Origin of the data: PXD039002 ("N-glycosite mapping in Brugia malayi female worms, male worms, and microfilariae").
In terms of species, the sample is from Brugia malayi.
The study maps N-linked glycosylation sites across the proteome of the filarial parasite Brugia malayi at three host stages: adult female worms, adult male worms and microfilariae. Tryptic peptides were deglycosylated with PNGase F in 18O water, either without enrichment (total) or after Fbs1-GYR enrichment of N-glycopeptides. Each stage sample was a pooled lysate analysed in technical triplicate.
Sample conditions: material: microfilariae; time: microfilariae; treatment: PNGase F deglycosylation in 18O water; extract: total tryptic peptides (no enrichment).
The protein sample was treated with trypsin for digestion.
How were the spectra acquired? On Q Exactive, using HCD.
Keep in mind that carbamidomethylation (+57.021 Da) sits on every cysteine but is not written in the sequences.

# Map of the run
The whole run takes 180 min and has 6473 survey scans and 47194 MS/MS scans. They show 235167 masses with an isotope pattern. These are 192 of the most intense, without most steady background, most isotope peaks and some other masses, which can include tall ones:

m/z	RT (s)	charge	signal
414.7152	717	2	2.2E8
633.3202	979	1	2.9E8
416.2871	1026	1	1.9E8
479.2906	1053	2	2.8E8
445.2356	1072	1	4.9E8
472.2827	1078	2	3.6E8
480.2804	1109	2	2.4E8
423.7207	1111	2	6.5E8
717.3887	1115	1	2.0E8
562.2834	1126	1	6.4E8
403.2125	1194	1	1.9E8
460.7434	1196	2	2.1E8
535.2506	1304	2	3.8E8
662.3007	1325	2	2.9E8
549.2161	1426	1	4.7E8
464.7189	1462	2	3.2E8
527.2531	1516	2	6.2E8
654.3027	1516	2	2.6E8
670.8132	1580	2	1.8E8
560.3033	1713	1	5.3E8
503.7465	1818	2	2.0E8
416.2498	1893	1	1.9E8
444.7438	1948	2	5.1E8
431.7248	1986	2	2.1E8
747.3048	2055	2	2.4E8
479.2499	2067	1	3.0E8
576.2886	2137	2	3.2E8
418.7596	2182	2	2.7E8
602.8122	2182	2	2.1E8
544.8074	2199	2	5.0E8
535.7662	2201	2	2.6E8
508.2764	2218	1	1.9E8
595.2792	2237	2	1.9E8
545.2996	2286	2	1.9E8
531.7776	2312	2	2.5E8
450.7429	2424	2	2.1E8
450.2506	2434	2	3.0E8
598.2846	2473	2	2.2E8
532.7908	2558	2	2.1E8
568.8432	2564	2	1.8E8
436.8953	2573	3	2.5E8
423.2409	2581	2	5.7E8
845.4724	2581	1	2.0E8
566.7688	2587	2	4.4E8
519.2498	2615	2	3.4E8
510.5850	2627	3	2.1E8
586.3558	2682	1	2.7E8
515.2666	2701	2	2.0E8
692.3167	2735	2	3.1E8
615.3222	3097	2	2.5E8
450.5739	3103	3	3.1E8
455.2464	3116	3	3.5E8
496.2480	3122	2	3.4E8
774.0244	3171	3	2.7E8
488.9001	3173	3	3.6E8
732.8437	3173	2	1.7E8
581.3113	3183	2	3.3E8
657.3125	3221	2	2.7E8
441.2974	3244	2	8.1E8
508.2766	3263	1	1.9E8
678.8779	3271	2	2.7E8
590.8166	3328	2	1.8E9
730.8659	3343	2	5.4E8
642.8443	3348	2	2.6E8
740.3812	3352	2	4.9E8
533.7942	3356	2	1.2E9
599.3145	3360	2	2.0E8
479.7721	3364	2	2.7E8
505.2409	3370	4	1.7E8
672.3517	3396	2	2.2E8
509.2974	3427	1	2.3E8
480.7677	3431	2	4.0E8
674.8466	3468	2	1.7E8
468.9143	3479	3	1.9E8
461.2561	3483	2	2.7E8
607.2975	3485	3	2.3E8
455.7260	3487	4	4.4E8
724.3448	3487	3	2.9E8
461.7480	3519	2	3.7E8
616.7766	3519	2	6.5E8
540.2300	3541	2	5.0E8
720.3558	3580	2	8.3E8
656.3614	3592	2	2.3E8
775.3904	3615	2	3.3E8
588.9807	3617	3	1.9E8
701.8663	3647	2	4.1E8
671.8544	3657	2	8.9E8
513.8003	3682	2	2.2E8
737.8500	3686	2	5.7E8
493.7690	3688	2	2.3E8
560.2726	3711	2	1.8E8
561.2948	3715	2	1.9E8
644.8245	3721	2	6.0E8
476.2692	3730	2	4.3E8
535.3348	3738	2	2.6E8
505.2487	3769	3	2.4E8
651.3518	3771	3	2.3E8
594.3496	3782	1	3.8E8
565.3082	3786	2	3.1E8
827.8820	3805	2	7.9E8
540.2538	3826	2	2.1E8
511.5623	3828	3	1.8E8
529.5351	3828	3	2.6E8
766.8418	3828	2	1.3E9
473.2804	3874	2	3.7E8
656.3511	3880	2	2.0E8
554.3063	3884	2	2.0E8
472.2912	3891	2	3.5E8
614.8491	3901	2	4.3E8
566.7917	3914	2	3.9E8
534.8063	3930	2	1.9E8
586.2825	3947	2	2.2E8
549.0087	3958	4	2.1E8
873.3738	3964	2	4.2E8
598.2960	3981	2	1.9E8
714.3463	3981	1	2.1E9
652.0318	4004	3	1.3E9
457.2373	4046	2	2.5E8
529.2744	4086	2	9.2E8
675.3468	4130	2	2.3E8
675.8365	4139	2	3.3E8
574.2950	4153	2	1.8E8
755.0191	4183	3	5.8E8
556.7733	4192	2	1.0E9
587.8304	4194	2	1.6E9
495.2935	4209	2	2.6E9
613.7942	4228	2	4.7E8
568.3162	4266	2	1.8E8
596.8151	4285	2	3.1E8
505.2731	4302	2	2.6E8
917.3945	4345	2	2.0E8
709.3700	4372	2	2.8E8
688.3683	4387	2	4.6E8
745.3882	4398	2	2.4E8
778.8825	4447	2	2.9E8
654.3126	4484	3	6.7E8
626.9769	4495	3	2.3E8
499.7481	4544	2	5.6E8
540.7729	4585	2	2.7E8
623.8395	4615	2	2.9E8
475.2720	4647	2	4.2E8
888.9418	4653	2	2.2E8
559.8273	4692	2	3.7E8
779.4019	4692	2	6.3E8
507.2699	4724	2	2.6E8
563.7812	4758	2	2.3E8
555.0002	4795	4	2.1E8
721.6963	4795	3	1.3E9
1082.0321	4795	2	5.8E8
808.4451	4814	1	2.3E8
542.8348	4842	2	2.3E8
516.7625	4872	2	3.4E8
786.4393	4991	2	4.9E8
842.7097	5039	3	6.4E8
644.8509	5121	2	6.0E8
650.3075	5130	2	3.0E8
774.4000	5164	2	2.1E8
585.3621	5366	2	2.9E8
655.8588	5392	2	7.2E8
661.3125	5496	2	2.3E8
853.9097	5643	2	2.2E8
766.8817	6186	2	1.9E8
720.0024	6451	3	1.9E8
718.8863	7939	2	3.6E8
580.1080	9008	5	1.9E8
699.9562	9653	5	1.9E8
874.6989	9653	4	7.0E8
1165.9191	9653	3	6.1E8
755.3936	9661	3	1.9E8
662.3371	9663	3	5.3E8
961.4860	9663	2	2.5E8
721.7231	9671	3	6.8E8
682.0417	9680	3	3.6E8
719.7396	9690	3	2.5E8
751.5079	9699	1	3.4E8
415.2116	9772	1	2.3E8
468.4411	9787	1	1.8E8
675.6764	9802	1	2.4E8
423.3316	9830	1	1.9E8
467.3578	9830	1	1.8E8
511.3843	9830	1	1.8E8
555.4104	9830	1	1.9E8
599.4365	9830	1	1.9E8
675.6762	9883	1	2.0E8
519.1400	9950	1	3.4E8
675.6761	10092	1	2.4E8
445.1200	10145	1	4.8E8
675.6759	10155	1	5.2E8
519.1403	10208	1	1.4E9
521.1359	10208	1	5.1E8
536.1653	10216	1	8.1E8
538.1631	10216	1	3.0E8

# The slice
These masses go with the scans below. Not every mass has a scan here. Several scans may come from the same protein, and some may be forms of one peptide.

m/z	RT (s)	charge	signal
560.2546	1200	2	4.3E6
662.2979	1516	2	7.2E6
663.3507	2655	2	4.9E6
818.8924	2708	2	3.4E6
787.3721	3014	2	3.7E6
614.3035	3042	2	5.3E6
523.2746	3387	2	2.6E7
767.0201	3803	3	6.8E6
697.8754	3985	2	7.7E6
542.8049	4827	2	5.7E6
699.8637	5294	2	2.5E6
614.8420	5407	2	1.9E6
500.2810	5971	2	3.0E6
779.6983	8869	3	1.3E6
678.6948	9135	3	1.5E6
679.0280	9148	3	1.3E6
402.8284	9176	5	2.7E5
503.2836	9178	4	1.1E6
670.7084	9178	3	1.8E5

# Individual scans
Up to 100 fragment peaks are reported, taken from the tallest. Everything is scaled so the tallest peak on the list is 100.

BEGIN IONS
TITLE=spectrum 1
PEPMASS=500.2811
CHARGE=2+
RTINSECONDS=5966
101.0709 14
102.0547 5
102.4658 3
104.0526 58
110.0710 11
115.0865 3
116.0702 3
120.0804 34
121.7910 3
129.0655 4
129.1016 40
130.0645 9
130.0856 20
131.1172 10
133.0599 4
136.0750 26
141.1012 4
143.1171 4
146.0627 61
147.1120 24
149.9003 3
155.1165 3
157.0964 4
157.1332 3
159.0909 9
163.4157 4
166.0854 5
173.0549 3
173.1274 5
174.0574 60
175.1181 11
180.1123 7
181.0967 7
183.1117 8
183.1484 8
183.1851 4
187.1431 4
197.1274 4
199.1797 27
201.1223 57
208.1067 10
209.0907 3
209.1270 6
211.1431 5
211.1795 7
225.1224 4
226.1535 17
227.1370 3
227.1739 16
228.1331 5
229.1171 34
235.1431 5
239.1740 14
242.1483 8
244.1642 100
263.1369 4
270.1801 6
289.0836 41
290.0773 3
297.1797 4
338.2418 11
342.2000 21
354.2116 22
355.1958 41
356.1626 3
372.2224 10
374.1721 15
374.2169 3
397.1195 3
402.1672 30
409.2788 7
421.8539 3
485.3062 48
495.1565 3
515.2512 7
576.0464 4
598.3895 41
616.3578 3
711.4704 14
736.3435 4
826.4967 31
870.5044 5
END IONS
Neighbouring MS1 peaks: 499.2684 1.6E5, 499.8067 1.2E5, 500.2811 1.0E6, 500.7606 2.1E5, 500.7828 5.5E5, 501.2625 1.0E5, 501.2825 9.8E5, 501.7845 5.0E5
Annotation:
147.1120	y1
244.1642	y2
372.2224	y3
485.3062	y4
598.3895	y5
711.4704	y6
826.4967	y7
174.0574	b1
289.0836	b2
402.1672	b3
515.2512	b4
129.1016	y1-H2O
130.0856	y1-NH3
226.1535	y2-H2O
227.1370	y2-NH3
354.2116	y3-H2O
355.1958	y3-NH3
146.0627	a1
374.1721	a3
199.1797	internal LL-CO
201.1223	internal DL-CO
227.1739	internal LL
229.1171	internal DL
242.1483	internal IQ
342.2000	internal DLL
101.0709	imm Q
104.0526	imm M
Assignment: [Acetyl]-MDLLIQPK (99%)

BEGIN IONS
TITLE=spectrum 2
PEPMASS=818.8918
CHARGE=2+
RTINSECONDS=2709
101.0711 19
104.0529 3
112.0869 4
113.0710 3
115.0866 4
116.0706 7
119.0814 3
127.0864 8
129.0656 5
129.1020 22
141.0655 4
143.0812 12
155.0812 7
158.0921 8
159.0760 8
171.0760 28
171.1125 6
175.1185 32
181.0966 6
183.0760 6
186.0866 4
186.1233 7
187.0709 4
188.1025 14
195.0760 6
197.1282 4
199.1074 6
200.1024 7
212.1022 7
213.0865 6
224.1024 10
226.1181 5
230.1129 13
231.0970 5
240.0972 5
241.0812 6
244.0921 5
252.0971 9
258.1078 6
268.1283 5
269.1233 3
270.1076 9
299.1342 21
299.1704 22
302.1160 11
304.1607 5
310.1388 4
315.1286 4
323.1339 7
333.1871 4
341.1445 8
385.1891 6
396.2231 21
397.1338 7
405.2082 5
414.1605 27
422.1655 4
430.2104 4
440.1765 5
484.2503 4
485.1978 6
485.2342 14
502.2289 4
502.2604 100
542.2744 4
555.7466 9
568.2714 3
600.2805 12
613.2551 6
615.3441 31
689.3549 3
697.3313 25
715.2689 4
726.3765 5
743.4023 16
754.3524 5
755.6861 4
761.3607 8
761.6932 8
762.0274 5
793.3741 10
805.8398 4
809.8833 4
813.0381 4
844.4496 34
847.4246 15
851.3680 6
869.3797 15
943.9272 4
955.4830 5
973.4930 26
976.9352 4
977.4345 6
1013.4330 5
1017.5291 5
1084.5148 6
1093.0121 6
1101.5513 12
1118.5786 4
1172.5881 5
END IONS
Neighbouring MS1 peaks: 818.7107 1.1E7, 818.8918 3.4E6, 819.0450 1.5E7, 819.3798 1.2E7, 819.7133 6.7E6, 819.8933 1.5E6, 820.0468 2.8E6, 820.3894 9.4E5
Annotation:
175.1185	y1
333.1871	y3
689.3549	y7
847.4246	y9
1017.5291	y11
1118.5786	y12
158.0921	y1-NH3
1101.5513	y12-NH3
809.8833	precursor-H2O++
112.0869	imm R-NH3
Assignment: SGTGTDTGIGTGGEITGR (65%)

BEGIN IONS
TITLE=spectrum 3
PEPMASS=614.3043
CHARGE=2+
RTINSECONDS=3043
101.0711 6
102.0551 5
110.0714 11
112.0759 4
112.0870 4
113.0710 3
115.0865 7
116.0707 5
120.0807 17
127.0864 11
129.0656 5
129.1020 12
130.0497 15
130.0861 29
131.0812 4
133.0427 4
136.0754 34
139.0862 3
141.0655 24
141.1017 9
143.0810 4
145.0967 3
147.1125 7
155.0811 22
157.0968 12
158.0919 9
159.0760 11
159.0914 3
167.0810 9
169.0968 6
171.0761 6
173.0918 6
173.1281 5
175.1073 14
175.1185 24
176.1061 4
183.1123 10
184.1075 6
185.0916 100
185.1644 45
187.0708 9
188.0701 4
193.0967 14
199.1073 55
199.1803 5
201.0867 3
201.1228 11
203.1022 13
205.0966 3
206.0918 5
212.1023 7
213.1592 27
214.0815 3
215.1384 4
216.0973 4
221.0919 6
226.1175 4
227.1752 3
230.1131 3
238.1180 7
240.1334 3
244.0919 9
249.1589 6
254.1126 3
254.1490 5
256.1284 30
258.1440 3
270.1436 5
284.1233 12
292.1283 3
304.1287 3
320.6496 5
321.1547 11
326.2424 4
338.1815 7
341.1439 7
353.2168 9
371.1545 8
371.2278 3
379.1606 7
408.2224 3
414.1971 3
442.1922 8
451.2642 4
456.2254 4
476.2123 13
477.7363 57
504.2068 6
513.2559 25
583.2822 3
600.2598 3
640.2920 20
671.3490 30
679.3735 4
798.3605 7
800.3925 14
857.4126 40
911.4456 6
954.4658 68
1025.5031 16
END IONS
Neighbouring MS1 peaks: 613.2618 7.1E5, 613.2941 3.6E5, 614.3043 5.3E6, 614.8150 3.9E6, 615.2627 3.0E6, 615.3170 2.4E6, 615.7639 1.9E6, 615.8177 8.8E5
Annotation:
175.1185	y1
338.1815	y2
451.2642	y3
671.3490	y5
800.3925	y6
857.4126	y7
954.4658	y8
477.7363	y8++
1025.5031	y9
513.2559	y9++
203.1022	b2
158.0919	y1-NH3
321.1547	y2-NH3
185.0916	b2-H2O
256.1284	b3-H2O
175.1073	a2
127.0864	internal PG-CO
141.1017	internal AP-CO
145.0967	internal TA-CO
155.0811	internal PG
159.0760	internal GE-CO
169.0968	internal AP
173.0918	internal TA
187.0708	internal GE
193.0967	internal GY-CO
221.0919	internal GY
226.1175	internal APG
244.0919	internal GEG
270.1436	internal TAP
284.1233	internal PGE
341.1439	internal PGEG
504.2068	internal PGEGY
102.0551	imm E
112.0870	imm R-NH3
136.0754	imm Y
Assignment: TTAPGEGYIYR (99%)

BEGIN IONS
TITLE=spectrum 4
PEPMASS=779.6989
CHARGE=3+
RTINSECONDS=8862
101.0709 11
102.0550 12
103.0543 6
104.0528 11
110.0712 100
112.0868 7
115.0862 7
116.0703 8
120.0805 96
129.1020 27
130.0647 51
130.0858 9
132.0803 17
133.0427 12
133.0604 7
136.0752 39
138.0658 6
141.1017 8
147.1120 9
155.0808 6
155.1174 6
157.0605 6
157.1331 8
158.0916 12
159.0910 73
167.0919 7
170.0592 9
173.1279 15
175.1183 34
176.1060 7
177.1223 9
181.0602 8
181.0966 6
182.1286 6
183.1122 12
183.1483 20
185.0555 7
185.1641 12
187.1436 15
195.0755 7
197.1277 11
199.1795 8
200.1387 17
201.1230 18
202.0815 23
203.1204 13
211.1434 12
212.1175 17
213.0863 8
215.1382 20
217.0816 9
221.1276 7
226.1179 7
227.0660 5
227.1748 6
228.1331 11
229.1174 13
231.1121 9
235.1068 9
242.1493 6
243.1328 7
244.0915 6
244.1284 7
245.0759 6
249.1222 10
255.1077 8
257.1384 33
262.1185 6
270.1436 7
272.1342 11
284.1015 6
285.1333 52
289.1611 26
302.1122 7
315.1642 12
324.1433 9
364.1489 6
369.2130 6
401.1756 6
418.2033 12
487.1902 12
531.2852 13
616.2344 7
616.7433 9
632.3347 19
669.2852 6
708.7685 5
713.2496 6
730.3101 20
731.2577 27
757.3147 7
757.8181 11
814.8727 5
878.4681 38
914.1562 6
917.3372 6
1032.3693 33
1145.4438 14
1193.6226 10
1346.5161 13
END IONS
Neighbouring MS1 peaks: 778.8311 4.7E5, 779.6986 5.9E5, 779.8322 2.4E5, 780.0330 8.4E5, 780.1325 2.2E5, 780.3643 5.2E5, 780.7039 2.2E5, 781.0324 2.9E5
Annotation:
175.1183	y1
289.1611	y2
418.2033	y3
531.2852	y4
632.3347	y5
878.4681	y7
285.1333	b2
487.1902	b4
616.2344	b5
731.2577	b6
917.3372	b7
1032.3693	b8
1145.4438	b9
616.7433	b10++
1346.5161	b11
730.3101	b12++
158.0916	y1-NH3
272.1342	y2-NH3
401.1756	y3-NH3
713.2496	b6-H2O
257.1384	a2
173.1279	internal IS-CO
183.1122	internal IS-H2O
187.1436	internal TL-CO
197.1277	internal TL-H2O
200.1387	internal NL-CO
201.1230	internal IS
202.0815	internal SN
215.1382	internal TL
217.0816	internal DE-CO
221.1276	internal FT-CO
227.0660	internal DE-H2O
228.1331	internal NL
229.1174	internal DI
231.1121	internal FT-H2O
235.1068	internal FS
243.1328	internal LE
244.0915	internal EN
245.0759	internal DE
249.1222	internal FT
302.1122	internal DW
315.1642	internal ISN
102.0550	imm E
110.0712	imm H
112.0868	imm R-NH3
120.0805	imm F
159.0910	imm W
Assignment: HFSDEDWDISNLVFTLENR (99%)

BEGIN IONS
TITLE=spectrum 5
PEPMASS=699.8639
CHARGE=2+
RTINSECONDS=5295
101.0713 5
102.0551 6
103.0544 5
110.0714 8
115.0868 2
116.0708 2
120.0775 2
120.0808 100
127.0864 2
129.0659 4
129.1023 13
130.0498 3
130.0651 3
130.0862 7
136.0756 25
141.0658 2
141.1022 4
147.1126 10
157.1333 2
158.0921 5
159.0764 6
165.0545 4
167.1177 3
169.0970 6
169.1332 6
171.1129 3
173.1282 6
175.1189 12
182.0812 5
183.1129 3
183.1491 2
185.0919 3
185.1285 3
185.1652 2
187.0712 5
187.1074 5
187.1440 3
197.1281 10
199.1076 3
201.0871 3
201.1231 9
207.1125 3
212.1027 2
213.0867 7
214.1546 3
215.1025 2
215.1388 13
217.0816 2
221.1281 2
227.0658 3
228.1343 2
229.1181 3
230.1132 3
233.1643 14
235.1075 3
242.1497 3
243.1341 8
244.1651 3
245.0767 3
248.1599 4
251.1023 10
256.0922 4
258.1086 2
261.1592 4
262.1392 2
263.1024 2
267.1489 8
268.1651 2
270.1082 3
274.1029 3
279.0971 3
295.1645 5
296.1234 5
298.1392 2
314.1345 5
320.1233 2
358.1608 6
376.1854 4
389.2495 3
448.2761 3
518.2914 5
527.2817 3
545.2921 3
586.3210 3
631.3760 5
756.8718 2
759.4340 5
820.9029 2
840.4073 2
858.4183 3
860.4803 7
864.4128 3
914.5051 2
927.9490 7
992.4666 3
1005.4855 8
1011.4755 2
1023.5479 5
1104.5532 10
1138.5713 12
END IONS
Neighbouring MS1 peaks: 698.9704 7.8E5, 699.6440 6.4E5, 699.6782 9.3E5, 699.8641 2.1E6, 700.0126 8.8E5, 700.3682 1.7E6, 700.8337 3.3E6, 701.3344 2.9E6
Annotation:
175.1189	y1
389.2495	y3
518.2914	y4
631.3760	y5
759.4340	y6
860.4803	y7
1023.5479	y8
1138.5713	y9
261.1592	b2
376.1854	b3
158.0921	y1-NH3
864.4128	b7-NH3
992.4666	b8-H2O
233.1643	a2
101.0713	imm Q
102.0551	imm E
120.0808	imm F
136.0756	imm Y
Assignment: LFDYTQIETLR (99%)

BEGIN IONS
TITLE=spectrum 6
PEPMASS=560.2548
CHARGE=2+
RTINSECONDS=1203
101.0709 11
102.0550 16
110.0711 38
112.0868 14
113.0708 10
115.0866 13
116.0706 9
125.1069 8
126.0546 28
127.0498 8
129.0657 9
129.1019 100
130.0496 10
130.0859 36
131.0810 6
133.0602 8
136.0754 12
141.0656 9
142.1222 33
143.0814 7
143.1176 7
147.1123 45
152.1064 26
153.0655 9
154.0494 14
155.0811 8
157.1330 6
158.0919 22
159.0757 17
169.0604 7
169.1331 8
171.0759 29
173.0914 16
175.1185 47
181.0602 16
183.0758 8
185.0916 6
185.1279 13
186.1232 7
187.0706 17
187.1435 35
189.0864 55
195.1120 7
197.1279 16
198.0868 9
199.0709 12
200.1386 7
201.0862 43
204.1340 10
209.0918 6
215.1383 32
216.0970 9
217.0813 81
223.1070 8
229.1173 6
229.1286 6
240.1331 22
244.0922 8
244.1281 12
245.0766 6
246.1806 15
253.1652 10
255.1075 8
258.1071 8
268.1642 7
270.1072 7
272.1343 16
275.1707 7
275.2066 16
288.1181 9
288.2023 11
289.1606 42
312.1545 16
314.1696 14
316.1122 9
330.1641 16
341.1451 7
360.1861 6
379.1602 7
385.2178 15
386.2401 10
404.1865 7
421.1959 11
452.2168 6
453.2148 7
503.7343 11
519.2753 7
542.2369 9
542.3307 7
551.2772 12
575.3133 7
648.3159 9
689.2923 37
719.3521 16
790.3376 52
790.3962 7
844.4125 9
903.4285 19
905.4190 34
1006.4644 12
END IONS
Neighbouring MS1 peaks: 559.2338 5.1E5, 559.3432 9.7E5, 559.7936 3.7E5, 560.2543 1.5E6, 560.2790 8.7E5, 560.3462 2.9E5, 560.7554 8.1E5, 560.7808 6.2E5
Annotation:
175.1185	y1
289.1606	y2
404.1865	y3
689.2923	y6
790.3376	y7
903.4285	y8
452.2168	y8++
217.0813	b2
330.1641	b3
158.0919	y1-NH3
272.1343	y2-NH3
199.0709	b2-H2O
312.1545	b3-H2O
189.0864	a2
102.0550	imm E
112.0868	imm R-NH3
Assignment: SEITGNNDNR (99%)

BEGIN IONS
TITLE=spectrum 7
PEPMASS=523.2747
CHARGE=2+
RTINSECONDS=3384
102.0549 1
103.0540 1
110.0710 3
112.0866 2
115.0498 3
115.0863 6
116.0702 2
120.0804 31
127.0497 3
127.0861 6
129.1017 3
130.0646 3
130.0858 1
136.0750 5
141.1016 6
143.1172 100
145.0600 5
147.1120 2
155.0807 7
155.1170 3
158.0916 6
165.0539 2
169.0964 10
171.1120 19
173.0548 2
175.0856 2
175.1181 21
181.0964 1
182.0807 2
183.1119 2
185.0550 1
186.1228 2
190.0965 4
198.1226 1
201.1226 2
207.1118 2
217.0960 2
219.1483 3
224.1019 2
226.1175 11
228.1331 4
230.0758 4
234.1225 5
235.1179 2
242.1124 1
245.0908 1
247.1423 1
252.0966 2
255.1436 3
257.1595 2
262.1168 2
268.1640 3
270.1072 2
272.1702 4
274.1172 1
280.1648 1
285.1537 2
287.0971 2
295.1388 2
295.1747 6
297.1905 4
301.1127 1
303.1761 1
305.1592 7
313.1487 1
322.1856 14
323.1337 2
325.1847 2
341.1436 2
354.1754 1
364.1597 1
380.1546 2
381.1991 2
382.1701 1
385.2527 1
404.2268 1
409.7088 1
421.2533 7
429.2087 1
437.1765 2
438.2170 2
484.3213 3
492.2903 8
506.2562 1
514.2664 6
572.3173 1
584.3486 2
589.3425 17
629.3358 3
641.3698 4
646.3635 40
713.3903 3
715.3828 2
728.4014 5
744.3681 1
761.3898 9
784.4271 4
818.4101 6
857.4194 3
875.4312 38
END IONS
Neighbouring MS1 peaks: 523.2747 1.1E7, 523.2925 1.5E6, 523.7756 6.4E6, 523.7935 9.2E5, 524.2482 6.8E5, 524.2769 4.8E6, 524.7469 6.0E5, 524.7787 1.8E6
Annotation:
175.1181	y1
272.1702	y2
385.2527	y3
484.3213	y4
713.3903	y6
784.4271	y7
262.1168	b2
158.0916	y1-NH3
255.1436	y2-NH3
245.0908	b2-NH3
234.1225	a2
305.1592	a3
514.2664	precursor-H2O++
112.0866	imm R-NH3
120.0804	imm F
Assignment: NFANDVIPR (99%)

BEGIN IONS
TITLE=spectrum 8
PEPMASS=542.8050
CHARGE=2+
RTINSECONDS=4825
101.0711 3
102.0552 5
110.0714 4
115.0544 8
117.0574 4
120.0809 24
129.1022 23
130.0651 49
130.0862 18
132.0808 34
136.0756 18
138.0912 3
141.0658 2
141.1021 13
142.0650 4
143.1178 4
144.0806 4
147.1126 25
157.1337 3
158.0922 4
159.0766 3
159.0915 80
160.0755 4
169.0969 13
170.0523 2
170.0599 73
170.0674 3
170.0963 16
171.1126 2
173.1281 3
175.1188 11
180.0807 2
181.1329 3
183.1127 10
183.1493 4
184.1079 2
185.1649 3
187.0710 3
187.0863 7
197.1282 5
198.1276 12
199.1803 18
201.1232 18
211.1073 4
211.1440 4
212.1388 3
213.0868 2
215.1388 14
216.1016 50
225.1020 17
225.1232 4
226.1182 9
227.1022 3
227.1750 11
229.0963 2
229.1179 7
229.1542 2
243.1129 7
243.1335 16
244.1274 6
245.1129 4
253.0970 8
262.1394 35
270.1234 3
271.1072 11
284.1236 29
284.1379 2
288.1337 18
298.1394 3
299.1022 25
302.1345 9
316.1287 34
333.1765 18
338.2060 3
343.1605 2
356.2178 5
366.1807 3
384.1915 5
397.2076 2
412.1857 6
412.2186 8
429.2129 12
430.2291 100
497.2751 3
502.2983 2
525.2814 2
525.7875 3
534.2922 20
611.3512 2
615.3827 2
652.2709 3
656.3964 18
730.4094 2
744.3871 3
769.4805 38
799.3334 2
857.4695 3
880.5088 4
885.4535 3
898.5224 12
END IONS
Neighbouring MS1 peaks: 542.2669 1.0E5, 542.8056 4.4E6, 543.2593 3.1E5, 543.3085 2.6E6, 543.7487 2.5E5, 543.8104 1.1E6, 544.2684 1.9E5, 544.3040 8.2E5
Annotation:
147.1126	y1
262.1394	y2
333.1765	y3
430.2291	y4
656.3964	y6
769.4805	y7
898.5224	y8
316.1287	b2
429.2129	b3
129.1022	y1-H2O
130.0862	y1-NH3
244.1274	y2-H2O
245.1129	y2-NH3
412.2186	y4-H2O
880.5088	y8-H2O
288.1337	a2
534.2922	precursor-NH3++
284.1236	internal PAD
338.2060	internal ELI-H2O
356.2178	internal ELI
397.2076	internal IPAD
102.0552	imm E
159.0915	imm W
Assignment: WELIIPADK (99%)

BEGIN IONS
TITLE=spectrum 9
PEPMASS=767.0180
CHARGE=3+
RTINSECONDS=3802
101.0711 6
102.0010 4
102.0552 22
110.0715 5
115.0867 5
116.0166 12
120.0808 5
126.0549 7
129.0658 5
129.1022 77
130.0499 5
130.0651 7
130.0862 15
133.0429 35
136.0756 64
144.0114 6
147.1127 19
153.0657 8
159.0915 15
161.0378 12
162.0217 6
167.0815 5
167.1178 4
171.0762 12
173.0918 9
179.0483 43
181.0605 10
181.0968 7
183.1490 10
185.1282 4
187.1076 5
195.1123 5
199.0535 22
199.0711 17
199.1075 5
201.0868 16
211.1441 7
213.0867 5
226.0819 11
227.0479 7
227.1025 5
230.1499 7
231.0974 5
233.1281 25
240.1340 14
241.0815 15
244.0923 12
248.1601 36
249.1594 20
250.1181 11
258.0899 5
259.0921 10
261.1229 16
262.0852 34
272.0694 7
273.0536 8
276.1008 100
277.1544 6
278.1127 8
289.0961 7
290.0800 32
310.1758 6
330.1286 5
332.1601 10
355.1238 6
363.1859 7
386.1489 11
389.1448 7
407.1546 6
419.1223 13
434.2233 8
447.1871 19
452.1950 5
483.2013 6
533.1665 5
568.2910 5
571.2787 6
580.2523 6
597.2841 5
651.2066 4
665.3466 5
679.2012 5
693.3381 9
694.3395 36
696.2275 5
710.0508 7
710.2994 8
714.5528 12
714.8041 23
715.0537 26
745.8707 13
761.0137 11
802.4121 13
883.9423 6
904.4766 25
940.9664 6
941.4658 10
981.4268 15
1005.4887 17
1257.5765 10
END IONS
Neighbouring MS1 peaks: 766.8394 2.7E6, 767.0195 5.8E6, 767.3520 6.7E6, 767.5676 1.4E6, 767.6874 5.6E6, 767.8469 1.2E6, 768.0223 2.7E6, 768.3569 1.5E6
Annotation:
147.1127	y1
248.1601	y2
363.1859	y3
434.2233	y4
597.2841	y5
694.3395	y6
904.4766	y8
745.8707	y13++
802.4121	y14++
883.9423	y15++
940.9664	y16++
1005.4887	y17++
290.0800	b2
419.1223	b3
533.1665	b4
696.2275	b5
129.1022	y1-H2O
130.0862	y1-NH3
230.1499	y2-H2O
173.0918	y3-H2O++
272.0694	b2-H2O
679.2012	b5-NH3
133.0429	a1
262.0852	a2
761.0137	precursor-H2O+++
330.1286	internal AEE
332.1601	internal PYA
389.1448	internal ENY-H2O
407.1546	internal ENY
447.1871	internal PYAD
102.0552	imm E
136.0756	imm Y
941.4658	y16++ isotope
Assignment: CEENYIAEEEKPLPYADTK (99%)

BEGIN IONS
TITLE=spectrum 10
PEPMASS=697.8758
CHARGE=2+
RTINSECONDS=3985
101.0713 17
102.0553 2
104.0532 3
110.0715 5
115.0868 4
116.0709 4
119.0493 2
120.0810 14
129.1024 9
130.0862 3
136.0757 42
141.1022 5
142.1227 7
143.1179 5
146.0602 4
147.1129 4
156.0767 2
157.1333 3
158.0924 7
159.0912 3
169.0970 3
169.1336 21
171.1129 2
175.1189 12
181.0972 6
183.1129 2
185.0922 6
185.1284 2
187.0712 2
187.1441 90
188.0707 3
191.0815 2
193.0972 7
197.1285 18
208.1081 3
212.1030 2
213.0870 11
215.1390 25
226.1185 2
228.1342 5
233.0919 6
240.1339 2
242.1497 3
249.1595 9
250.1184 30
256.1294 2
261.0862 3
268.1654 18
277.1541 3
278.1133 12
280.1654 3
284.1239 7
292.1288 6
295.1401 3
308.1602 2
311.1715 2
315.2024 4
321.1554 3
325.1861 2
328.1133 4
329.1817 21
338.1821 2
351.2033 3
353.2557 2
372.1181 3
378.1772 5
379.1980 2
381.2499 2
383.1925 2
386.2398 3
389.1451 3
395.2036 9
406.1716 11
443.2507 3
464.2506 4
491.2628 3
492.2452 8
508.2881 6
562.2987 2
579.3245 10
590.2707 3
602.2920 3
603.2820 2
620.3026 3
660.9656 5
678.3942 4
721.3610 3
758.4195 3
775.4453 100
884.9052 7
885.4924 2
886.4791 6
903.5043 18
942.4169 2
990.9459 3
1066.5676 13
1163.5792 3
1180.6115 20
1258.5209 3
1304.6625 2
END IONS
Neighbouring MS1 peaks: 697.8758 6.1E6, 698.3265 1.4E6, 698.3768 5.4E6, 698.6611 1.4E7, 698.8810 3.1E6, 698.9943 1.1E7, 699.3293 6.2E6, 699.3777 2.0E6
Annotation:
175.1189	y1
338.1821	y2
395.2036	y3
508.2881	y4
579.3245	y5
678.3942	y6
775.4453	y7
903.5043	y8
1066.5676	y9
1180.6115	y10
215.1390	b2
329.1817	b3
492.2452	b4
620.3026	b5
158.0924	y1-NH3
321.1554	y2-NH3
378.1772	y3-NH3
491.2628	y4-NH3
562.2987	y5-NH3
758.4195	y7-NH3
886.4791	y8-NH3
1163.5792	y10-NH3
197.1285	b2-H2O
311.1715	b3-H2O
602.2920	b5-H2O
603.2820	b5-NH3
187.1441	a2
464.2506	a4
143.1179	internal VA-CO
157.1333	internal AL-CO
171.1129	internal VA
185.1284	internal AL
226.1185	internal QP
228.1342	internal IN
242.1497	internal ALG
250.1184	internal NY-CO
268.1654	internal PVA
278.1133	internal NY
292.1288	internal YQ
325.1861	internal QPV
381.2499	internal PVAL
406.1716	internal NYQ
101.0713	imm Q
136.0757	imm Y
Assignment: TINYQPVALGYR (99%)

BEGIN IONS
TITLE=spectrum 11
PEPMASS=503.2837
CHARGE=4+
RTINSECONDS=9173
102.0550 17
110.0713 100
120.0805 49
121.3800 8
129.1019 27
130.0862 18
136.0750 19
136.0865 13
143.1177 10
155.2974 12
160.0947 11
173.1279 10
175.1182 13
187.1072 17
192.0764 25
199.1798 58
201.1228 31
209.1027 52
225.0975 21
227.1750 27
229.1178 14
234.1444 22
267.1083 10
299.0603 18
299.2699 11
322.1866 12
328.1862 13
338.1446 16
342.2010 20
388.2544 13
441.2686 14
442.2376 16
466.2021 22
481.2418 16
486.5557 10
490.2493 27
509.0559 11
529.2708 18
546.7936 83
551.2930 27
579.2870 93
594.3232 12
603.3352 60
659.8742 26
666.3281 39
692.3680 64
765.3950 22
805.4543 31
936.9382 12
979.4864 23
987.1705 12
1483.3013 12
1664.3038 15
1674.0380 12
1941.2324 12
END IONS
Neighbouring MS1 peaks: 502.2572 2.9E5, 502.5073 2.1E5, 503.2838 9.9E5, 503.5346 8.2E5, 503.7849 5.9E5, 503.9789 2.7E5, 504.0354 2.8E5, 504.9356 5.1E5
Annotation:
234.1444	y2
442.2376	y4
529.2708	y5
666.3281	y6
765.3950	y7
979.4864	y9
490.2493	y9++
546.7936	y10++
603.3352	y11++
659.8742	y12++
209.1027	b2
338.1446	b3
466.2021	b5
579.2870	b6
692.3680	b7
805.4543	b8
129.1019	y1-H2O
130.0862	y1-NH3
481.2418	y9-H2O++
594.3232	y11-H2O++
551.2930	a6
199.1798	internal IL-CO
201.1228	internal LD-CO
225.0975	internal HS
227.1750	internal IL
229.1178	internal LD
267.1083	internal HE
328.1862	internal LDV
342.2010	internal LLD
441.2686	internal LLDV
102.0550	imm E
110.0713	imm H
Assignment: AHEAGILILLDVVHSHASK (99%)

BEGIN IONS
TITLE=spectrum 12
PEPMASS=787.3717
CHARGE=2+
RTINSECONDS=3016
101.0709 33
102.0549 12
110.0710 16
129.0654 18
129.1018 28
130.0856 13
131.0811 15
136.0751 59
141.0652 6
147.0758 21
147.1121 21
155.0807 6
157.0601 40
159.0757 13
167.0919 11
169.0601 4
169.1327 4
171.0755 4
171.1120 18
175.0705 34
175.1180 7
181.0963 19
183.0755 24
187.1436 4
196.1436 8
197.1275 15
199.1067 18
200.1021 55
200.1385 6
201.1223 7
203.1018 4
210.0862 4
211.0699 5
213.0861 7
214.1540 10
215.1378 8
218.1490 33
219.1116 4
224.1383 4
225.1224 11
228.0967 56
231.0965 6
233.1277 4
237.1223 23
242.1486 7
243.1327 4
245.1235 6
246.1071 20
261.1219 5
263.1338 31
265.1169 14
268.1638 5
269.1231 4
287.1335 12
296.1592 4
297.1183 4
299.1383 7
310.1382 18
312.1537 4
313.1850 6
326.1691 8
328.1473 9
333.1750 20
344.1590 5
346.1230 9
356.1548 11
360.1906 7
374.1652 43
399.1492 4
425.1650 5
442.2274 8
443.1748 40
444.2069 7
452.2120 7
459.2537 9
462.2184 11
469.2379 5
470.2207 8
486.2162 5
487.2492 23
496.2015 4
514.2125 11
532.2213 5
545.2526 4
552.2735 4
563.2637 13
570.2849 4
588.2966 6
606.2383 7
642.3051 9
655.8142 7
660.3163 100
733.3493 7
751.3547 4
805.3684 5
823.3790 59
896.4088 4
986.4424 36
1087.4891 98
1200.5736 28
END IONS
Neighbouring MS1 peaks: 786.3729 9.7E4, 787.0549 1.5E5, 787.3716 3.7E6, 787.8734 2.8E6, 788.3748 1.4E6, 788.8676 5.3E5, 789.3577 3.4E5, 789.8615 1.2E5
Annotation:
147.1121	y1
218.1490	y2
333.1750	y3
462.2184	y4
563.2637	y5
660.3163	y6
823.3790	y7
986.4424	y8
1087.4891	y9
1200.5736	y10
175.0705	b2
246.1071	b3
374.1652	b4
487.2492	b5
588.2966	b6
751.3547	b7
129.1018	y1-H2O
130.0856	y1-NH3
200.1385	y2-H2O
201.1223	y2-NH3
444.2069	y4-H2O
545.2526	y5-H2O
642.3051	y6-H2O
805.3684	y7-H2O
655.8142	y11-H2O++
157.0601	b2-H2O
228.0967	b3-H2O
356.1548	b4-H2O
469.2379	b5-H2O
470.2207	b5-NH3
570.2849	b6-H2O
733.3493	b7-H2O
896.4088	b8-H2O
147.0758	a2
459.2537	a5
131.0811	internal SA-CO
141.0652	internal SA-H2O
159.0757	internal SA
171.1120	internal PT-CO
181.0963	internal PT-H2O
187.1436	internal IT-CO
197.1275	internal IT-H2O
199.1067	internal PT
200.1021	internal AQ
203.1018	internal TE-CO
213.0861	internal TE-H2O
214.1540	internal QI-CO
215.1378	internal IT
231.0965	internal TE
233.1277	internal YP-CO
237.1223	internal TY-CO
242.1486	internal QI
261.1219	internal YP
265.1169	internal TY
269.1231	internal SAQ-H2O
287.1335	internal SAQ
310.1382	internal PTE-H2O
313.1850	internal AQI
328.1473	internal PTE
346.1230	internal TED
443.1748	internal PTED
514.2125	internal PTEDA
101.0709	imm Q
102.0549	imm E
136.0751	imm Y
Assignment: SSAQITYYPTEDAK (99%)

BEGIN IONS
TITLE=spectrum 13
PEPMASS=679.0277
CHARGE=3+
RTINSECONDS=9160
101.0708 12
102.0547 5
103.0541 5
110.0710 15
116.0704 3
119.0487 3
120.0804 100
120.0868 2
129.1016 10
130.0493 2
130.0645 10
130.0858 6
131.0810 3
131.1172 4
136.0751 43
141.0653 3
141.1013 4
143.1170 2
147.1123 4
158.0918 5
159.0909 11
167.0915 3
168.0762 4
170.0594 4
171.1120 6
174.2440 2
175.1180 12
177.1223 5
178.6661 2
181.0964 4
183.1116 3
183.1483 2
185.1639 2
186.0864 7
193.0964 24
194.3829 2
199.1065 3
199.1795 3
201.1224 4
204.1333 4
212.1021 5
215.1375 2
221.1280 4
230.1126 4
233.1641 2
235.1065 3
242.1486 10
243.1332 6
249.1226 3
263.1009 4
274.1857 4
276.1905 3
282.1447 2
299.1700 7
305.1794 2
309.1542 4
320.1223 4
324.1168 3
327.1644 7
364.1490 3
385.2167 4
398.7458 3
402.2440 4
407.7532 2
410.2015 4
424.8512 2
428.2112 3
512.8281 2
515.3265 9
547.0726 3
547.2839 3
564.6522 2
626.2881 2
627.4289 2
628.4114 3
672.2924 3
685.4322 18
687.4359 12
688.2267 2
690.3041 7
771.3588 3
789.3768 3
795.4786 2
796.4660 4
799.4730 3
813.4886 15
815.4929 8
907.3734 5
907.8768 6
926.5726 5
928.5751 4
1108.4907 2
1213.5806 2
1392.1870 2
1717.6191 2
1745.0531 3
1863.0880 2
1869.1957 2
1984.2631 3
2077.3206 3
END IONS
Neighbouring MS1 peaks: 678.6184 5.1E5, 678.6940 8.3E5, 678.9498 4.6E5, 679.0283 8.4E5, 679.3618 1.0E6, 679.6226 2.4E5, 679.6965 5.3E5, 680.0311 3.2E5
Annotation:
175.1180	y1
274.1857	y2
402.2440	y3
515.3265	y4
628.4114	y5
685.4322	y6
813.4886	y7
926.5726	y8
320.1223	b3
1108.4907	b10
158.0918	y1-NH3
385.2167	y3-NH3
796.4660	y7-NH3
299.1700	internal IQG
309.1542	internal PTQ-H2O
327.1644	internal PTQ
364.1490	internal TFD
428.2112	internal PTQT
690.3041	internal PTQTFD
101.0708	imm Q
120.0804	imm F
Assignment: DGFPTQTFDVIQGLLQVR with an M+1 precursor (99%)

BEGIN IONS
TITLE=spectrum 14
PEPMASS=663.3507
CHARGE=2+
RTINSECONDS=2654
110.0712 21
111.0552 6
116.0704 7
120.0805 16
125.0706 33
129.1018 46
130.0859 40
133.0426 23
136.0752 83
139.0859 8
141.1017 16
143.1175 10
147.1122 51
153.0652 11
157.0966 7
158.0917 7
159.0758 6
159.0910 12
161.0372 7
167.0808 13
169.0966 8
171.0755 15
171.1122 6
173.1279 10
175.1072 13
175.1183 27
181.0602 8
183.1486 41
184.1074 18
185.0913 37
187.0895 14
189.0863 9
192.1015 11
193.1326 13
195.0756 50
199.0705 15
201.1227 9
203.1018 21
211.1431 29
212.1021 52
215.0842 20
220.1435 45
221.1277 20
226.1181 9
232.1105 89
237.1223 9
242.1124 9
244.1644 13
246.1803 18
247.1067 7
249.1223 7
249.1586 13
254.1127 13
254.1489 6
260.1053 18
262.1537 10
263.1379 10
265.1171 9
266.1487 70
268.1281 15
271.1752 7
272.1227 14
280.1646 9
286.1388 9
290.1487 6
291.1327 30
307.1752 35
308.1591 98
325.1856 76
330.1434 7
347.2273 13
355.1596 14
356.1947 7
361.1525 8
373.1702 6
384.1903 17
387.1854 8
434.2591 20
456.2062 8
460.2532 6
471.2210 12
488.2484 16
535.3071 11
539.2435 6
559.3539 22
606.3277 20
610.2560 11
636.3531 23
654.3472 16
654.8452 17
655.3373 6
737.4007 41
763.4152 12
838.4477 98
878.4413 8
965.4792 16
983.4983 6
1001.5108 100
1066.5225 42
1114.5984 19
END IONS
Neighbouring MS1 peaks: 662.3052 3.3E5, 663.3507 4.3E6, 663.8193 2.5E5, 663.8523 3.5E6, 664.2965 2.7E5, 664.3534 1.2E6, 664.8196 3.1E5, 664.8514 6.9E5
Annotation:
147.1122	y1
246.1803	y2
347.2273	y3
434.2591	y4
535.3071	y5
636.3531	y6
737.4007	y7
838.4477	y8
1001.5108	y9
1114.5984	y10
606.3277	y11++
212.1021	b2
325.1856	b3
488.2484	b4
129.1018	y1-H2O
130.0859	y1-NH3
983.4983	y9-H2O
195.0756	b2-NH3
307.1752	b3-H2O
308.1591	b3-NH3
471.2210	b4-NH3
184.1074	a2
460.2532	a4
654.3472	precursor-H2O++
171.0755	internal TS-H2O
173.1279	internal TV-CO
175.1072	internal TT-CO
183.1486	internal PL-CO
185.0913	internal TT-H2O
189.0863	internal TS
201.1227	internal TV
203.1018	internal TT
211.1431	internal PL
237.1223	internal YT-CO
247.1067	internal YT-H2O
265.1171	internal YT
136.0752	imm Y
654.8452	precursor-H2O++ isotope
Assignment: NPLYTTTTSTVK (99%)

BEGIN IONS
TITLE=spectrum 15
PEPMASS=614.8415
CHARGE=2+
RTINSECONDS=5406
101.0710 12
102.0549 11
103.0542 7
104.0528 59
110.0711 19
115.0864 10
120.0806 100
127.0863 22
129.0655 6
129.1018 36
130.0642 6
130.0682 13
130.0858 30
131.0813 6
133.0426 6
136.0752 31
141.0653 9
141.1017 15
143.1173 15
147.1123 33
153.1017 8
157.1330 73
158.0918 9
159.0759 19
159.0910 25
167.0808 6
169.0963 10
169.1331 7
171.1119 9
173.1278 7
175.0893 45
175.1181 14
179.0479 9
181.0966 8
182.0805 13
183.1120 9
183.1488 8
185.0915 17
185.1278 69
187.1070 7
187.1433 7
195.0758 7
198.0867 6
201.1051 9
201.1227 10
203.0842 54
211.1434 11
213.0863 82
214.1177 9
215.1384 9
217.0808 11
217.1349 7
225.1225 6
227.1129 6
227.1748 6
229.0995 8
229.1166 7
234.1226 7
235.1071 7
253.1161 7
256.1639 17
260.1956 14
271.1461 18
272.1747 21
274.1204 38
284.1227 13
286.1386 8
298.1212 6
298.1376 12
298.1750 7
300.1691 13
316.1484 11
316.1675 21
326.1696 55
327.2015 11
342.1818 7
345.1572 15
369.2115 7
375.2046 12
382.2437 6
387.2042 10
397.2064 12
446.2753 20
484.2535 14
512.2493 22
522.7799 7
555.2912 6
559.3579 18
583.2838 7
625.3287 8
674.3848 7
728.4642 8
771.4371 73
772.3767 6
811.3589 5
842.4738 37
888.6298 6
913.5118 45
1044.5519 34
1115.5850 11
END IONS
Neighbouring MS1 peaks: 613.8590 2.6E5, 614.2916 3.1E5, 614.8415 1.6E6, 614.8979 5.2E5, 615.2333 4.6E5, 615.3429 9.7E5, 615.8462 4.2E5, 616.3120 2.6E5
Annotation:
147.1123	y1
260.1956	y2
446.2753	y3
559.3579	y4
674.3848	y5
771.4371	y6
842.4738	y7
913.5118	y8
1044.5519	y9
522.7799	y9++
1115.5850	y10
185.1278	b2
316.1675	b3
387.2042	b4
555.2912	b6
129.1018	y1-H2O
130.0858	y1-NH3
157.1330	a2
274.1204	internal AMA
284.1227	internal APD
326.1696	internal PDL
345.1572	internal AMAA
397.2064	internal APDL
512.2493	internal PDLW
625.3287	internal PDLWI
104.0528	imm M
159.0910	imm W
Assignment: LAMAAPDLWIK (99%)

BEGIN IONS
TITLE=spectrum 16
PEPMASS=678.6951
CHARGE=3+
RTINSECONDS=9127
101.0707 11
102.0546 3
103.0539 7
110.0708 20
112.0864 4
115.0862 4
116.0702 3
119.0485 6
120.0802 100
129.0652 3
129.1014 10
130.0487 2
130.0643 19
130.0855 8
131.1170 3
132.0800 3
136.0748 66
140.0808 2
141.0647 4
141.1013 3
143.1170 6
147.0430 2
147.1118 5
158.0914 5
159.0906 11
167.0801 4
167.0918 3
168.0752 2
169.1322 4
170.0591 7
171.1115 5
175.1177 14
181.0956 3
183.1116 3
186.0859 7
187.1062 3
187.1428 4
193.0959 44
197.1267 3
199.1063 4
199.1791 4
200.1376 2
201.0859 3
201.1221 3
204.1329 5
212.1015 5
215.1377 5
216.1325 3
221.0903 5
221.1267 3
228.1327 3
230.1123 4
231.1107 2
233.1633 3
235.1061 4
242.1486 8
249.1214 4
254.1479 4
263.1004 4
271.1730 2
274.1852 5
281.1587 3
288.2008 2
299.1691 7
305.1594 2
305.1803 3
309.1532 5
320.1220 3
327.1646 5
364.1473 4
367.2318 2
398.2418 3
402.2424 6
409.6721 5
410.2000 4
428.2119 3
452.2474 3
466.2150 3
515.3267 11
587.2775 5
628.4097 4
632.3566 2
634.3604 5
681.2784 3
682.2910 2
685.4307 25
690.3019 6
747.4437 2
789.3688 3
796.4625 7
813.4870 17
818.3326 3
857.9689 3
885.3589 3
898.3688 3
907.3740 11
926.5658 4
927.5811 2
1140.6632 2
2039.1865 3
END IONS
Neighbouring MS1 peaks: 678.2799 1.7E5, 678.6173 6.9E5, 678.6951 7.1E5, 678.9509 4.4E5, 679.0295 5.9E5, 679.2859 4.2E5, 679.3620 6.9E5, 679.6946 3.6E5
Annotation:
175.1177	y1
274.1852	y2
402.2424	y3
515.3267	y4
628.4097	y5
685.4307	y6
813.4870	y7
926.5658	y8
1140.6632	y10
857.9689	y15++
320.1220	b3
158.0914	y1-NH3
796.4625	y7-NH3
299.1691	internal IQG
309.1532	internal PTQ-H2O
327.1646	internal PTQ
364.1473	internal TFD
428.2119	internal PTQT
690.3019	internal PTQTFD
101.0707	imm Q
112.0864	imm R-NH3
120.0802	imm F
Assignment: DGFPTQTFDVIQGLLQVR (99%)

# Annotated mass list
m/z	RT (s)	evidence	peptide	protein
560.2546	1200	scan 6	SEITGNNDNR	CX domain-containing protein (A0A4E9F248)
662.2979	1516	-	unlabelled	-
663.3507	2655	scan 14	NPLYTTTTSTVK	CX domain-containing protein (A0A4E9F248)
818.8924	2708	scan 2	SGTGTDTGIGTGGEITGR (uncertain)	CX domain-containing protein (A0A4E9F248), if the peptide is right
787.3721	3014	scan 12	SSAQITYYPTEDAK	Bma-trap-2
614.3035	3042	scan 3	TTAPGEGYIYR	Bma-trap-2
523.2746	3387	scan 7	NFANDVIPR	1,4-alpha-glucan branching enzyme (A0A4E9FA70)
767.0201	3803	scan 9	CEENYIAEEEKPLPYADTK	CX domain-containing protein (A0A4E9F248)
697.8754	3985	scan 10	TINYQPVALGYR	CX domain-containing protein (A0A4E9F248)
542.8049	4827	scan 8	WELIIPADK	1,4-alpha-glucan branching enzyme (A0A4E9FA70)
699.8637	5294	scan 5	LFDYTQIETLR	1,4-alpha-glucan branching enzyme (A0A4E9FA70)
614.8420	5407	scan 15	LAMAAPDLWIK	1,4-alpha-glucan branching enzyme (A0A4E9FA70)
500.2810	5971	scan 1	[Acetyl]-MDLLIQPK	CX domain-containing protein (A0A4E9F248)
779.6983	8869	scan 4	HFSDEDWDISNLVFTLENR	1,4-alpha-glucan branching enzyme (A0A4E9FA70)
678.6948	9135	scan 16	DGFPTQTFDVIQGLLQVR	Bma-trap-2
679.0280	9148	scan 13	DGFPTQTFDVIQGLLQVR with an M+1 precursor	Bma-trap-2
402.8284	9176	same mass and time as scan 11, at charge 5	AHEAGILILLDVVHSHASK	1,4-alpha-glucan branching enzyme (A0A4E9FA70)
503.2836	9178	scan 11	AHEAGILILLDVVHSHASK	1,4-alpha-glucan branching enzyme (A0A4E9FA70)
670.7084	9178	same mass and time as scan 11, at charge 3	AHEAGILILLDVVHSHASK	1,4-alpha-glucan branching enzyme (A0A4E9FA70)

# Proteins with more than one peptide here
- Scans 1, 6, 9, 10 and 14: 5 peptides of CX domain-containing protein (Bm12733, A0A4E9F248). These scans cover residues 1-8, 106-117, 162-173, 210-219 and 266-284 of its 287 residues. Scan 2 may belong here too.
- Scans 3, 12, 13 and 16: 3 peptides of BMA-TRAP-2 (Bma-trap-2, A0A0H5S6X9). These scans cover residues 175-192, 219-232 and 239-249 of its 299 residues.
- Scans 4, 5, 7, 8, 11 and 15: 6 peptides of 1,4-alpha-glucan branching enzyme (Bm5528, A0A4E9FA70). These scans cover residues 104-112, 201-209, 259-277, 309-319, 418-428 and 432-450 of its 687 residues.